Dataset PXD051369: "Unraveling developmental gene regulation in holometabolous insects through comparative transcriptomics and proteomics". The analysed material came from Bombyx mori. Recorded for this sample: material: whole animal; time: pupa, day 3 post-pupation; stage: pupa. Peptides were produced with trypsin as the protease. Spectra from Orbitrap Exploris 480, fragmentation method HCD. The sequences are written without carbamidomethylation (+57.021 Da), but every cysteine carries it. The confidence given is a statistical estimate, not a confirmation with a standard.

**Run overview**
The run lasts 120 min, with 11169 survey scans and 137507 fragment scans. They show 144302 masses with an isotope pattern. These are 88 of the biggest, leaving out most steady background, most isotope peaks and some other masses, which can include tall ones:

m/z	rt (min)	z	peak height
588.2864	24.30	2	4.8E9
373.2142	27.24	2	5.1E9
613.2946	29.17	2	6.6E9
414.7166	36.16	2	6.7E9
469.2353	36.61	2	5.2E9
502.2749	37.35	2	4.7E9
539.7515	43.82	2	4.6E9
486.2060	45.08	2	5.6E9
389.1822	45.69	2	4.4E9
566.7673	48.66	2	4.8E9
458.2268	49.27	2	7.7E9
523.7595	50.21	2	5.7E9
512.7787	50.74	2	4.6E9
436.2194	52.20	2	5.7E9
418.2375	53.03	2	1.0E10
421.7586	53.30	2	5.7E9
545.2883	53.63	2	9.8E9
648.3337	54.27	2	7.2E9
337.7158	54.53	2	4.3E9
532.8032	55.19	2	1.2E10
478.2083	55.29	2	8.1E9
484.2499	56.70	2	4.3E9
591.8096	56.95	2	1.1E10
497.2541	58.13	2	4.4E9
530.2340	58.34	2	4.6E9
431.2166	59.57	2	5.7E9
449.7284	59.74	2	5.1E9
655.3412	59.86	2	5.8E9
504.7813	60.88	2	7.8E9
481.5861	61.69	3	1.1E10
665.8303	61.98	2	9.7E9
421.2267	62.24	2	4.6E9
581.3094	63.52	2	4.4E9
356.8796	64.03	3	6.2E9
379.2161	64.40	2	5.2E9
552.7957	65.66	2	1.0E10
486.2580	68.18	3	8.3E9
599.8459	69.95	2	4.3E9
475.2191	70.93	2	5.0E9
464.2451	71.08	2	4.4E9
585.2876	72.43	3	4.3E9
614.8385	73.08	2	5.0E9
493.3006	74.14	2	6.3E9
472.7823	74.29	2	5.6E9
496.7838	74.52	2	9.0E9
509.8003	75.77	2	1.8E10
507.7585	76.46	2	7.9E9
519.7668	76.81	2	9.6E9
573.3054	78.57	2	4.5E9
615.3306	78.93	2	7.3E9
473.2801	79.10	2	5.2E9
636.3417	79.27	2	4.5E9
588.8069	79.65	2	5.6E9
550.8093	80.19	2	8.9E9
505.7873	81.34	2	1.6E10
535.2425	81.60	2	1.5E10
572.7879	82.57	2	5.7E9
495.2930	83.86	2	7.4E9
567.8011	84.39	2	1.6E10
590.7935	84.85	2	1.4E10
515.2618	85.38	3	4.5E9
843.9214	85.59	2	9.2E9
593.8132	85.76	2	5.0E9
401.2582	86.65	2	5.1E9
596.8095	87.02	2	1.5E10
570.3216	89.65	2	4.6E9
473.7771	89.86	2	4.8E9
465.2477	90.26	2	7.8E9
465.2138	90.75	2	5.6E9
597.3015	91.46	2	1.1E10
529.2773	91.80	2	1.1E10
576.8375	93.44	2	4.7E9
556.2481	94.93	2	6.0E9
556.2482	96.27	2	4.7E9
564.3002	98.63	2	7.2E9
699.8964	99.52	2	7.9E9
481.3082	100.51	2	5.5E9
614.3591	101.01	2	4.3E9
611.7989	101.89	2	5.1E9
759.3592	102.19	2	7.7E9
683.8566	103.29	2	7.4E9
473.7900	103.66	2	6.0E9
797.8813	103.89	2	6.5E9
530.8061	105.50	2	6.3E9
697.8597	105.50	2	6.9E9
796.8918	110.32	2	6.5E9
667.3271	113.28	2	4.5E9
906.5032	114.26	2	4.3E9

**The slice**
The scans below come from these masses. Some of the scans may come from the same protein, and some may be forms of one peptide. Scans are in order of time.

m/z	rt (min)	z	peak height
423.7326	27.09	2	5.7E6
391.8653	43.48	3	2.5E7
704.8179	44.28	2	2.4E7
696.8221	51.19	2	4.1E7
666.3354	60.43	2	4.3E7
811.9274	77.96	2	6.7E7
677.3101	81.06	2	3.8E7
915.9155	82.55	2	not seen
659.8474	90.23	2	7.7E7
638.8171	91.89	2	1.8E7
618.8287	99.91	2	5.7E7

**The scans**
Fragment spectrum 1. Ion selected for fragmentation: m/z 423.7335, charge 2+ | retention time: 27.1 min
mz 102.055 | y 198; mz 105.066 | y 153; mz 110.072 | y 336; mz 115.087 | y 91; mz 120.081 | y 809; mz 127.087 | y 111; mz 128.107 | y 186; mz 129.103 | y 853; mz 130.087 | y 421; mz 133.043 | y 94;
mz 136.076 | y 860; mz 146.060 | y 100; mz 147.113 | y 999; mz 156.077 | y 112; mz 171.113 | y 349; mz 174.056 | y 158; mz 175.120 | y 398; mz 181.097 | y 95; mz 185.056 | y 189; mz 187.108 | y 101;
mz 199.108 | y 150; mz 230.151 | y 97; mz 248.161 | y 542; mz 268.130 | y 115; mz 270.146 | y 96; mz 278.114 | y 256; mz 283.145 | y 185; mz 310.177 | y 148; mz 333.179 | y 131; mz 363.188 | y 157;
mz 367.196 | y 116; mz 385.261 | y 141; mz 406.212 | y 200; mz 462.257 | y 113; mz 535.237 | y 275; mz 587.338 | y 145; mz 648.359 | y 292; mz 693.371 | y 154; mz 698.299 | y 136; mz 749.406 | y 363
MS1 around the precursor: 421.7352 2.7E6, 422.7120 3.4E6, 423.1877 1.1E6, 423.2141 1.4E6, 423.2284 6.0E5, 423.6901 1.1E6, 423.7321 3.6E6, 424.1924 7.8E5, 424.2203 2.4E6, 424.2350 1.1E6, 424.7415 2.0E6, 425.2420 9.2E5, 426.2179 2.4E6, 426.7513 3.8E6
Peak assignments: {"y(1) +K": 147.113, "y(2) +T": 248.161, "y(3) +D": 363.188, "y(4) +V": 462.257, "y(6) +SV": 648.359, "y(7) +T": 749.406, "b(2) +PT": 199.108, "y(1)-H2O": 129.103, "y(1)-NH3": 130.087, "y(2)-H2O": 230.151, "b(2)-H2O": 181.097, "b(3)-H2O": 268.130, "b(4)-H2O": 367.196, "a(2)": 171.113}
Top hit: PTSVVDTK (prob. 0.99)
Source protein: Glucose-methanol-choline oxidoreductase N-terminal domain-containing protein (101741674, A0A8R2R0S0)

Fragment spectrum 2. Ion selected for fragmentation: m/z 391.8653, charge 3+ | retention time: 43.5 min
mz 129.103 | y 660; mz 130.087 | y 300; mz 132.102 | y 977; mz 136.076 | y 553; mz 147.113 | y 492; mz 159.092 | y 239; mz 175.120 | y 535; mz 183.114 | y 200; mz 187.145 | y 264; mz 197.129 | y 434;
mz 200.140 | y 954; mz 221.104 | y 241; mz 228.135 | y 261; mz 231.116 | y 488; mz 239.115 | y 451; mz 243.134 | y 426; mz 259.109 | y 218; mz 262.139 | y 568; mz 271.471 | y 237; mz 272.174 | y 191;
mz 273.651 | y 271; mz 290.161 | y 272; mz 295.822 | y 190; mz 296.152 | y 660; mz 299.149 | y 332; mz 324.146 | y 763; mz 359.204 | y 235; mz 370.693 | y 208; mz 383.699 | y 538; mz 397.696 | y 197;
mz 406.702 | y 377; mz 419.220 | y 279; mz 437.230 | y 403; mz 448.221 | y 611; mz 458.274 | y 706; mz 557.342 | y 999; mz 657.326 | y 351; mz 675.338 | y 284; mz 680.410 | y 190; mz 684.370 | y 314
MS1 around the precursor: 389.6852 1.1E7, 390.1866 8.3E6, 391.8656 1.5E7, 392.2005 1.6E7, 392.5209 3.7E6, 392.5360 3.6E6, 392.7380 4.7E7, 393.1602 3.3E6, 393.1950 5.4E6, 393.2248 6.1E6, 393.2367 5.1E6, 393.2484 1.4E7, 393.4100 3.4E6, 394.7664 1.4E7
Peak assignments: {"y(1) +L": 132.102, "b(2) +HW": 324.146, "b(3) +L": 437.230, "b(5) +HT": 675.338, "b(6)²⁺ +H": 406.702, "y(2)-H2O": 243.134, "b(3)-H2O": 419.220, "b(5)-H2O": 657.326, "b(6)-H2O²⁺": 397.696, "b(7)-H2O²⁺": 448.221, "a(2)": 296.152, "immonium W": 159.092}
Top hit: HWLHTHTEL (prob. 0.99)
Source protein: Glucose-methanol-choline oxidoreductase N-terminal domain-containing protein (101741674, A0A8R2R0S0)

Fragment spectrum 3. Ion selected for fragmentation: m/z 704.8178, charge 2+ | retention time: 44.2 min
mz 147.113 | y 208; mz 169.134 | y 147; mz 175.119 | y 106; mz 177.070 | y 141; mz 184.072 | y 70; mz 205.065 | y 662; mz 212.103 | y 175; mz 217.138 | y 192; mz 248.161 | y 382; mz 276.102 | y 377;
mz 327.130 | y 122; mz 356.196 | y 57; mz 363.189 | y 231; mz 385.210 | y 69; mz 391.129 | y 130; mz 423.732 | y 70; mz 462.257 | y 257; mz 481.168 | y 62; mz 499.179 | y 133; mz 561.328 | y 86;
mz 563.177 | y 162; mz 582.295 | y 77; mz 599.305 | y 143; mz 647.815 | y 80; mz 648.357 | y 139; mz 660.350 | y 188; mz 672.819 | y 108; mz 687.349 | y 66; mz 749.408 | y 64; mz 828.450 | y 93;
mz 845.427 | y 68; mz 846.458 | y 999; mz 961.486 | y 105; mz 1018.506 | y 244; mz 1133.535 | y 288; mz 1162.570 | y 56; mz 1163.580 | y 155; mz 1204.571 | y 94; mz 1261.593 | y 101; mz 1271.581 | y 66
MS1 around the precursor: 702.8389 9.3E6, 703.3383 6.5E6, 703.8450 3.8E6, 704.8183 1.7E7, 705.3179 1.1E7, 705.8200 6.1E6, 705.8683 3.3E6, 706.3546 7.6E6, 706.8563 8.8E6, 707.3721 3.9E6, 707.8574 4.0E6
Relative to scan 1, the neutral mass is about 562.17 Da heavier. The peaks in common include scan 1's y(1), y(2), y(3), y(4), y(6) and y(7).
Peak assignments: {"y(1) +K": 147.113, "y(2) +T": 248.161, "y(3) +D": 363.189, "y(4) +V": 462.257, "y(5) +V": 561.328, "y(6) +S": 648.357, "y(7) +T": 749.408, "y(8) +P": 846.458, "y(8)²⁺": 423.732, "y(9) +D": 961.486, "y(10) +G": 1018.506, "y(11) +D": 1133.535, "y(12) +A": 1204.571, "y(13) +G": 1261.593, "b(2) +M(+15.99)G": 205.065, "b(3) +A": 276.102, "b(4) +D": 391.129, "b(6) +GD": 563.177, "y(8)-H2O": 828.450, "b(3)-CH4SO": 212.103, "b(4)-CH4SO": 327.130, "b(6)-CH4SO": 499.179, "a(2)": 177.070, "p-CH4SO²⁺": 672.819, "internal PTSV": 385.210, "internal PTSVVD": 599.305}
Top hit: M(+15.99)GADGDPTSVVDTK (prob. 0.99)
Source protein: Glucose-methanol-choline oxidoreductase N-terminal domain-containing protein (101741674, A0A8R2R0S0)

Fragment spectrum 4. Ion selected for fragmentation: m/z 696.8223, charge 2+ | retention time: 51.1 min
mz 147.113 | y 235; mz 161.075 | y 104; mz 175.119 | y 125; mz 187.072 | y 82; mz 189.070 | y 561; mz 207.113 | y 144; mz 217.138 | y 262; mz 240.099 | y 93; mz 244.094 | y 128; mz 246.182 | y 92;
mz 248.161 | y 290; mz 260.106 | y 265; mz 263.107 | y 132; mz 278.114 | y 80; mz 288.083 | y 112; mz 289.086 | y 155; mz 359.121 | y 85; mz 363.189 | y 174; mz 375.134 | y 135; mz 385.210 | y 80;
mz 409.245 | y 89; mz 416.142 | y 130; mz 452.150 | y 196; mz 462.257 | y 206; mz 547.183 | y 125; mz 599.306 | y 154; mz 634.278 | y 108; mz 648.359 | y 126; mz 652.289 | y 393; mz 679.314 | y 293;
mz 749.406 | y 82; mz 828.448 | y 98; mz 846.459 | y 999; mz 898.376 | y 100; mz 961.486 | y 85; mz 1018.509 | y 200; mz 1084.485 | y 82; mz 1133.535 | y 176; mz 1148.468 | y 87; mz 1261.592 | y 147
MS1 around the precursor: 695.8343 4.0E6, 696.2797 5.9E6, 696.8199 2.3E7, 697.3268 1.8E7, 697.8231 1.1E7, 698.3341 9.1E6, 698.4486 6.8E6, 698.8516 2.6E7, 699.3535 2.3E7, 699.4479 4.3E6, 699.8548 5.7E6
Compared with scan 3, this peptide measures about 15.99 Da lighter. The peaks in common include scan 3's y(4), y(6), y(7), y(8), y(9), y(10), y(11) and y(13). Shifted by that mass: scan 3's b(2) to 189.070, b(3) to 260.106, b(4) to 375.134, b(6) to 547.183.
Peak assignments: {"y(1) +K": 147.113, "y(2) +T": 248.161, "y(3) +D": 363.189, "y(4) +V": 462.257, "y(6) +SV": 648.359, "y(7) +T": 749.406, "y(8) +P": 846.459, "y(9) +D": 961.486, "y(10) +G": 1018.509, "y(11) +D": 1133.535, "y(13) +GA": 1261.592, "b(2) +MG": 189.070, "b(3) +A": 260.106, "b(4) +D": 375.134, "b(6) +GD": 547.183, "y(8)-H2O": 828.448, "a(2)": 161.075, "internal AD": 187.072, "internal GAD": 244.094, "internal DGD": 288.083, "internal ADGD": 359.121, "internal PTSV": 385.210, "internal PTSVVD": 599.306}
Top hit: MGADGDPTSVVDTK (prob. 0.99)
Source protein: Glucose-methanol-choline oxidoreductase N-terminal domain-containing protein (101741674, A0A8R2R0S0)

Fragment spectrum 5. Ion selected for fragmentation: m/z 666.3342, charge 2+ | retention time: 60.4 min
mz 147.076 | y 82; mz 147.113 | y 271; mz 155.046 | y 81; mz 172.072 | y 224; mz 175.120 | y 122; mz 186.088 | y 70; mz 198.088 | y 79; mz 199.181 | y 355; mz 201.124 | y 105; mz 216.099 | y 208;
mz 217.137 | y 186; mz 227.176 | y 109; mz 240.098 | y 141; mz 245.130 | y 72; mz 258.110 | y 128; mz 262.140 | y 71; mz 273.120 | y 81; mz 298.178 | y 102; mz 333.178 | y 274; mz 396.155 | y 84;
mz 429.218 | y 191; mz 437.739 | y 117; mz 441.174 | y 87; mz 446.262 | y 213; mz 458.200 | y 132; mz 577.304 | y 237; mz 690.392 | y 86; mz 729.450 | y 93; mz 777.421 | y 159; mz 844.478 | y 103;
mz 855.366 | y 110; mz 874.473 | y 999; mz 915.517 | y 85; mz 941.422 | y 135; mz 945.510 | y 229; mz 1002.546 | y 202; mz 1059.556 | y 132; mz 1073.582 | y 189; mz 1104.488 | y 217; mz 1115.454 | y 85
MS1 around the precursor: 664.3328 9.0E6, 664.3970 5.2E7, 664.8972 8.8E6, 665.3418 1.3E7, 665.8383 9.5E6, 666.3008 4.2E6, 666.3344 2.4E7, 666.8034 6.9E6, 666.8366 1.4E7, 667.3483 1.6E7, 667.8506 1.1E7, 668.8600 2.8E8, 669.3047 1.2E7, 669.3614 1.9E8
Peak assignments: {"y(1) +K": 147.113, "y(3) +GE": 333.178, "y(4) +I": 446.262, "y(5) +M": 577.304, "y(6) +I": 690.392, "y(7) +S": 777.421, "y(8) +P": 874.473, "y(8)²⁺": 437.739, "y(9) +A": 945.510, "y(10) +N": 1059.556, "b(2) +GN": 172.072, "b(3) +T": 273.120, "b(5) +NA": 458.200, "b(2)-NH3": 155.046, "b(5)-NH3": 441.174, "internal NA": 186.088, "internal NT-H2O": 198.088, "internal SI": 201.124, "internal NT": 216.099, "internal PSI": 298.178, "internal PSIM": 429.218}
Top hit: GNTNAPSIMIGEK (prob. 0.99)
Source protein: Glucose-methanol-choline oxidoreductase N-terminal domain-containing protein (101741674, A0A8R2R0S0)

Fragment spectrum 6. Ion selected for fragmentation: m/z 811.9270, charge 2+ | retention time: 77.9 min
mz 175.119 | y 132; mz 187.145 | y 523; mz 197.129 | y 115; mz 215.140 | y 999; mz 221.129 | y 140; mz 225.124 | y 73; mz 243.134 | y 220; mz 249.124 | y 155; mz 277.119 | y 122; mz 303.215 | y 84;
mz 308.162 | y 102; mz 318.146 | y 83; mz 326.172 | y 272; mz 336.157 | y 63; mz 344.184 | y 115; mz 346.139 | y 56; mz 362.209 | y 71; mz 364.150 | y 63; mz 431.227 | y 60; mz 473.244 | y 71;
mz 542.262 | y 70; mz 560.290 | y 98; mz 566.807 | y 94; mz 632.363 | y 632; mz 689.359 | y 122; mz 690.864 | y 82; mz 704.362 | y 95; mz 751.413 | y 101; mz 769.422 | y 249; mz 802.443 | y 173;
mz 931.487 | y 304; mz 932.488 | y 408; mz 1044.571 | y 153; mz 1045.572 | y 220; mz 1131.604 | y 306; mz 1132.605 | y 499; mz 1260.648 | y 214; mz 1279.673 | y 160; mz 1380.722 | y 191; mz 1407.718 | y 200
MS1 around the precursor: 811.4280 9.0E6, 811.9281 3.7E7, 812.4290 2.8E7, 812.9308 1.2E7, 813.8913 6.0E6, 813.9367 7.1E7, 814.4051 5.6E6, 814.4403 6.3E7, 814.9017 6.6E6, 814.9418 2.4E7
Peak assignments: {"y(6)": 632.363, "y(7) +H": 769.422, "y(8) +Y": 932.488, "y(9) +L": 1045.572, "y(10) +S": 1132.605, "y(10)²⁺": 566.807, "y(11) +F": 1279.673, "y(12) +T": 1380.722, "y(12)²⁺": 690.864, "b(2) +EI": 243.134, "b(3) +T": 344.184, "y(7)-H2O": 751.413, "b(2)-H2O": 225.124, "b(3)-H2O": 326.172, "b(4)-H2O": 473.244, "a(2)": 215.140, "internal TF-CO": 221.129, "internal TF": 249.124, "internal TFS-H2O": 318.146, "internal TFS": 336.157}
Top hit: EITFSLYHPTSTVK (prob. 0.99)
Source protein: Glucose-methanol-choline oxidoreductase N-terminal domain-containing protein (101741674, A0A8R2R0S0)
Probable second peptide in the scan: TLFESIELEQEKR (2+), giving y(1) 175.119, y(2) 303.215, b(3) 362.209, y(5) 689.359, y(6) 802.443, y(7) 931.487, y(8) 1044.571, y(9) 1131.604, y(10) 1260.648, y(11) 1407.718

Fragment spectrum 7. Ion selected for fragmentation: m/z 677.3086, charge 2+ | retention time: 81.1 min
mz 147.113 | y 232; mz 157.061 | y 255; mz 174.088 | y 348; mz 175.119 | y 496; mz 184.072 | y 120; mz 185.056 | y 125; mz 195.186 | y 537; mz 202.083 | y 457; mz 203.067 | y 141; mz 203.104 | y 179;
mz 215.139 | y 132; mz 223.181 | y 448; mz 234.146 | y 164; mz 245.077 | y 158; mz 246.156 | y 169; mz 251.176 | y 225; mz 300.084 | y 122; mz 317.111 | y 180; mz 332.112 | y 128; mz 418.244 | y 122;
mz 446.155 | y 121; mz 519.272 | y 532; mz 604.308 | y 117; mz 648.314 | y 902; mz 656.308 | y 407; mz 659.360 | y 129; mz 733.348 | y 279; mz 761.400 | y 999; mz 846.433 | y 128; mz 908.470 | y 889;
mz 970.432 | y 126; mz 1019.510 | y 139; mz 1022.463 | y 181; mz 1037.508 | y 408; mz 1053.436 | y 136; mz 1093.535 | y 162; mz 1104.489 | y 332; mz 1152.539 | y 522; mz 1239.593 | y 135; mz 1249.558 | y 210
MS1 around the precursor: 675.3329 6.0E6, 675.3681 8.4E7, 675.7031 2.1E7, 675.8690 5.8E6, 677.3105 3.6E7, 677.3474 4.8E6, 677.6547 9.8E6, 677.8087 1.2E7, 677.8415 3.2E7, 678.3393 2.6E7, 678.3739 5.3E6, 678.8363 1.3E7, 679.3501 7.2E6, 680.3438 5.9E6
Peak assignments: {"y(1) +R": 175.119, "y(2) +A": 246.156, "y(4) +CI": 519.272, "y(5) +E": 648.314, "y(6) +L": 761.400, "y(7) +F": 908.470, "y(8) +E": 1037.508, "y(9) +D": 1152.539, "b(2) +NS": 202.083, "b(3) +D": 317.111, "b(4) +E": 446.155, "y(8)-H2O": 1019.510, "b(2)-H2O": 184.072, "b(2)-NH3": 185.056, "b(3)-NH3": 300.084, "a(2)": 174.088, "internal SD": 203.067, "internal DE": 245.077, "internal SDE": 332.112}
Top hit: NSDEFLECIAR (prob. 0.99)
Source protein: Glucose-methanol-choline oxidoreductase N-terminal domain-containing protein (101741674, A0A8R2R0S0)

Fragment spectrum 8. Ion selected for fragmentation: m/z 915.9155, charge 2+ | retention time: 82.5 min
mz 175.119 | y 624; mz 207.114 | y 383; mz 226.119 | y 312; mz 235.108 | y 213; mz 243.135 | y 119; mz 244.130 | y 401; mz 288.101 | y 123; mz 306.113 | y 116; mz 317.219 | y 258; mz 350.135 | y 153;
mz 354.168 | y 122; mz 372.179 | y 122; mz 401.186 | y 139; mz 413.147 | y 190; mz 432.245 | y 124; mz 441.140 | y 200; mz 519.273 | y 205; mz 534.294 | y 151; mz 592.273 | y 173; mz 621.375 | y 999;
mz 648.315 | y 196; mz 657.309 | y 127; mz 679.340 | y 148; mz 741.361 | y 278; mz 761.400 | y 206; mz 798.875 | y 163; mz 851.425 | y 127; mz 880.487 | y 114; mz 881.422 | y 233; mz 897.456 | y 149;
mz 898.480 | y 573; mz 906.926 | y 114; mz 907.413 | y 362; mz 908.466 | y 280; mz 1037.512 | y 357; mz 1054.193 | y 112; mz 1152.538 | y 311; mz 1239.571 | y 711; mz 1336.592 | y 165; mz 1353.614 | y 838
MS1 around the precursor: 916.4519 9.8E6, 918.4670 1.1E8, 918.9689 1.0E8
Against scan 7, the neutral mass is about 477.21 Da heavier. The peaks in common include scan 7's y(1), y(4), y(5), y(6), y(7), y(8) and y(9).
Peak assignments: {"y(1) +R": 175.119, "y(4) +CIA": 519.273, "y(5) +E": 648.315, "y(6) +L": 761.400, "y(7) +F": 908.466, "y(8) +E": 1037.512, "y(9) +D": 1152.538, "y(10) +S": 1239.571, "y(11) +N": 1353.614, "y(12)²⁺ +K": 741.361, "y(13)²⁺ +D": 798.875, "b(2) +SF": 235.108, "b(3) +D": 350.135, "b(5) +KN": 592.273, "y(11)-NH3": 1336.592, "a(2)": 207.114, "p-NH3²⁺": 907.413, "internal LE": 243.135, "internal DK": 244.130}
Top hit: SFDKNSDEFLECIAR (prob. 0.90)
Source protein: Glucose-methanol-choline oxidoreductase N-terminal domain-containing protein (101741674, A0A8R2R0S0)

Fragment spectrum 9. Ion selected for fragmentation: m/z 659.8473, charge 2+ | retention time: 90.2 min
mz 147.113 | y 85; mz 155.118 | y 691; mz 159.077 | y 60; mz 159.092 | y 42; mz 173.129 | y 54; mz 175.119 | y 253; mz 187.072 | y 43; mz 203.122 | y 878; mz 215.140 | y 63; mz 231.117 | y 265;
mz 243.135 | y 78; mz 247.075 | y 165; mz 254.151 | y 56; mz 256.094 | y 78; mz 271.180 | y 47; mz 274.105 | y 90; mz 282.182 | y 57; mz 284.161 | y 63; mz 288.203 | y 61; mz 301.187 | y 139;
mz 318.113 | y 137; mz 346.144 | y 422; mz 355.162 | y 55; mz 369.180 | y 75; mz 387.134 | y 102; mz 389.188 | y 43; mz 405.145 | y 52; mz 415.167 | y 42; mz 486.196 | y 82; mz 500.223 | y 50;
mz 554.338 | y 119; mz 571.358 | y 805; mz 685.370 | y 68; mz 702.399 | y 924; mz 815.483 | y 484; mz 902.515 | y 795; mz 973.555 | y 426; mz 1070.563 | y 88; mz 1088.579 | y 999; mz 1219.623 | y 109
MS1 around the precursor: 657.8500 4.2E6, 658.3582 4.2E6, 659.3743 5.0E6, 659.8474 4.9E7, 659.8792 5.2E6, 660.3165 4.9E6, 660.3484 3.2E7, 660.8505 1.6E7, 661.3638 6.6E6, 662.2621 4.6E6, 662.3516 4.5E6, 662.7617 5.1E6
Peak assignments: {"y(1) +R": 175.119, "y(2) +I": 288.203, "y(5) +PSV": 571.358, "y(6) +M": 702.399, "y(7) +I": 815.483, "y(8) +S": 902.515, "y(9) +A": 973.555, "y(10) +D": 1088.579, "y(11) +M": 1219.623, "b(2) +VM": 231.117, "b(3) +D": 346.144, "y(2)-NH3": 271.180, "y(6)-NH3": 685.370, "y(10)-H2O": 1070.563, "a(2)": 203.122, "internal AS": 159.077, "internal DA": 187.072, "internal MD": 247.075, "internal DAS-H2O": 256.094, "internal DAS": 274.105, "internal PSV": 284.161, "internal MDA": 318.113, "internal MDAS": 405.145}
Top hit: VMDASIMPSVIR (prob. 0.99)
Source protein: Glucose-methanol-choline oxidoreductase N-terminal domain-containing protein (101741674, A0A8R2R0S0)

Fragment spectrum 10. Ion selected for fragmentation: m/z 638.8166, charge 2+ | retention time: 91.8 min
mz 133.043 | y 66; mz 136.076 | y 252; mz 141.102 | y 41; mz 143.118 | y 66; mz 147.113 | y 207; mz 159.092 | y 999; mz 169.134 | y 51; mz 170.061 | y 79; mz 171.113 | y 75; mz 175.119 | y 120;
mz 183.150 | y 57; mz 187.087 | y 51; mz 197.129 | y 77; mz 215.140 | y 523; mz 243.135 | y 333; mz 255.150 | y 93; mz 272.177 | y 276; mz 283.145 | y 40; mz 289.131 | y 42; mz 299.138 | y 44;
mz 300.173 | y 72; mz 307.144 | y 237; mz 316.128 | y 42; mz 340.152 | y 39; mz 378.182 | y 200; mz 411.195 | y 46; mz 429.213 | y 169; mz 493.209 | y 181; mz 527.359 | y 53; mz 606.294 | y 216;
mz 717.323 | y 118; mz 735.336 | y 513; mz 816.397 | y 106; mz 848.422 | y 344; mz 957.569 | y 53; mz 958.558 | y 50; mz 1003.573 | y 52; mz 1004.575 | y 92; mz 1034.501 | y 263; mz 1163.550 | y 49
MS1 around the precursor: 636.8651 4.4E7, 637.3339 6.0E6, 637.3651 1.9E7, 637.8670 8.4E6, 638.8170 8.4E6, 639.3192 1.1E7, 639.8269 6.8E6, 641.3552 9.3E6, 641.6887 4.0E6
Peak assignments: {"y(1) +K": 147.113, "y(2) +C": 307.144, "y(3) +A": 378.182, "y(4) +D": 493.209, "y(5) +L": 606.294, "y(6) +E": 735.336, "y(7) +I": 848.422, "y(8) +W": 1034.501, "y(9) +E": 1163.550, "b(2) +LE": 243.135, "b(3) +W": 429.213, "y(6)-H2O": 717.323, "a(2)": 215.140, "internal WI-CO": 272.177, "internal WI": 300.173, "internal EW": 316.128, "immonium C(cam)": 133.043, "immonium W": 159.092}
Top hit: LEWIELDACK (prob. 0.99)
Source protein: Glucose-methanol-choline oxidoreductase N-terminal domain-containing protein (101741674, A0A8R2R0S0)

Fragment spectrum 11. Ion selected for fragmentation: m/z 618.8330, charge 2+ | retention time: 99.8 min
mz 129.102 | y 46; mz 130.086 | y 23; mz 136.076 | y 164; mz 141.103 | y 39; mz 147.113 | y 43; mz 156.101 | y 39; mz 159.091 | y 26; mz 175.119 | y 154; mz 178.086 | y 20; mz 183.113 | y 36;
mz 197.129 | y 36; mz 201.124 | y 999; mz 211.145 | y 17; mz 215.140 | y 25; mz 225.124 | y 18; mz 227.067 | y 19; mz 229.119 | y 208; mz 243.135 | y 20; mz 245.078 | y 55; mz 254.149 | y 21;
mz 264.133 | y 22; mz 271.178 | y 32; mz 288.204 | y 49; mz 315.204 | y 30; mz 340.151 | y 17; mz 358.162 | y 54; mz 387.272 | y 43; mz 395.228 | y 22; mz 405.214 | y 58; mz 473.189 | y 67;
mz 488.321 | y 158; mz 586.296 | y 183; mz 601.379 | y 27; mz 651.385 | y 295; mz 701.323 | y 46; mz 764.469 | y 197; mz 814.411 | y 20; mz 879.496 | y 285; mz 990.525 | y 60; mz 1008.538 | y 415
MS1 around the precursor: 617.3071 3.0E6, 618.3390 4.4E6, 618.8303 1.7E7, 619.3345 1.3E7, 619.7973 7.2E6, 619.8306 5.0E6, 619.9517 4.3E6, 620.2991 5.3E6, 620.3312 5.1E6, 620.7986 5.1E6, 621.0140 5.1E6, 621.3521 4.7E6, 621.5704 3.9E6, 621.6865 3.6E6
Peak assignments: {"y(1) +R": 175.119, "y(2) +I": 288.204, "y(3) +V": 387.272, "y(4) +T": 488.321, "y(5) +Y": 651.385, "y(6) +L": 764.469, "y(7) +D": 879.496, "y(8) +E": 1008.538, "b(2) +DI": 229.119, "b(3) +E": 358.162, "b(4) +D": 473.189, "y(2)-NH3": 271.178, "y(8)-H2O": 990.525, "b(3)-H2O": 340.151, "a(2)": 201.124, "internal IE-CO": 215.140, "internal IE-H2O": 225.124, "internal ED-H2O": 227.067, "internal IE": 243.135, "internal ED": 245.078, "immonium Y": 136.076}
Top hit: DIEDLYTVIR (prob. 0.90)
Source protein: Glucose-methanol-choline oxidoreductase N-terminal domain-containing protein (101741674, A0A8R2R0S0)

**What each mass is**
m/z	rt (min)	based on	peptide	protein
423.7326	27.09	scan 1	PTSVVDTK	Glucose-methanol-choline oxidoreductase N-terminal domain-containing protein (A0A8R2R0S0)
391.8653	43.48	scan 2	HWLHTHTEL	Glucose-methanol-choline oxidoreductase N-terminal domain-containing protein (A0A8R2R0S0)
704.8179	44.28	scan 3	M(+15.99)GADGDPTSVVDTK	Glucose-methanol-choline oxidoreductase N-terminal domain-containing protein (A0A8R2R0S0)
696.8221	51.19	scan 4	MGADGDPTSVVDTK	Glucose-methanol-choline oxidoreductase N-terminal domain-containing protein (A0A8R2R0S0)
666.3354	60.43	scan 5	GNTNAPSIMIGEK	Glucose-methanol-choline oxidoreductase N-terminal domain-containing protein (A0A8R2R0S0)
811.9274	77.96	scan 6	EITFSLYHPTSTVK	Glucose-methanol-choline oxidoreductase N-terminal domain-containing protein (A0A8R2R0S0)
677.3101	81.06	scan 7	NSDEFLECIAR	Glucose-methanol-choline oxidoreductase N-terminal domain-containing protein (A0A8R2R0S0)
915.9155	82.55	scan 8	SFDKNSDEFLECIAR	Glucose-methanol-choline oxidoreductase N-terminal domain-containing protein (A0A8R2R0S0)
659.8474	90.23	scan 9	VMDASIMPSVIR	Glucose-methanol-choline oxidoreductase N-terminal domain-containing protein (A0A8R2R0S0)
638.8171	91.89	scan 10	LEWIELDACK	Glucose-methanol-choline oxidoreductase N-terminal domain-containing protein (A0A8R2R0S0)
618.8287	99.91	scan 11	DIEDLYTVIR	Glucose-methanol-choline oxidoreductase N-terminal domain-containing protein (A0A8R2R0S0)

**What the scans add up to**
- Scans 1, 2, 3, 4, 5, 6, 7, 8, 9, 10 and 11: 10 peptides of Glucose-methanol-choline oxidoreductase N-terminal domain-containing protein (101741674, A0A8R2R0S0). These scans cover residues 490-499, 521-573, 584-608 and 616-624 of its 624 residues.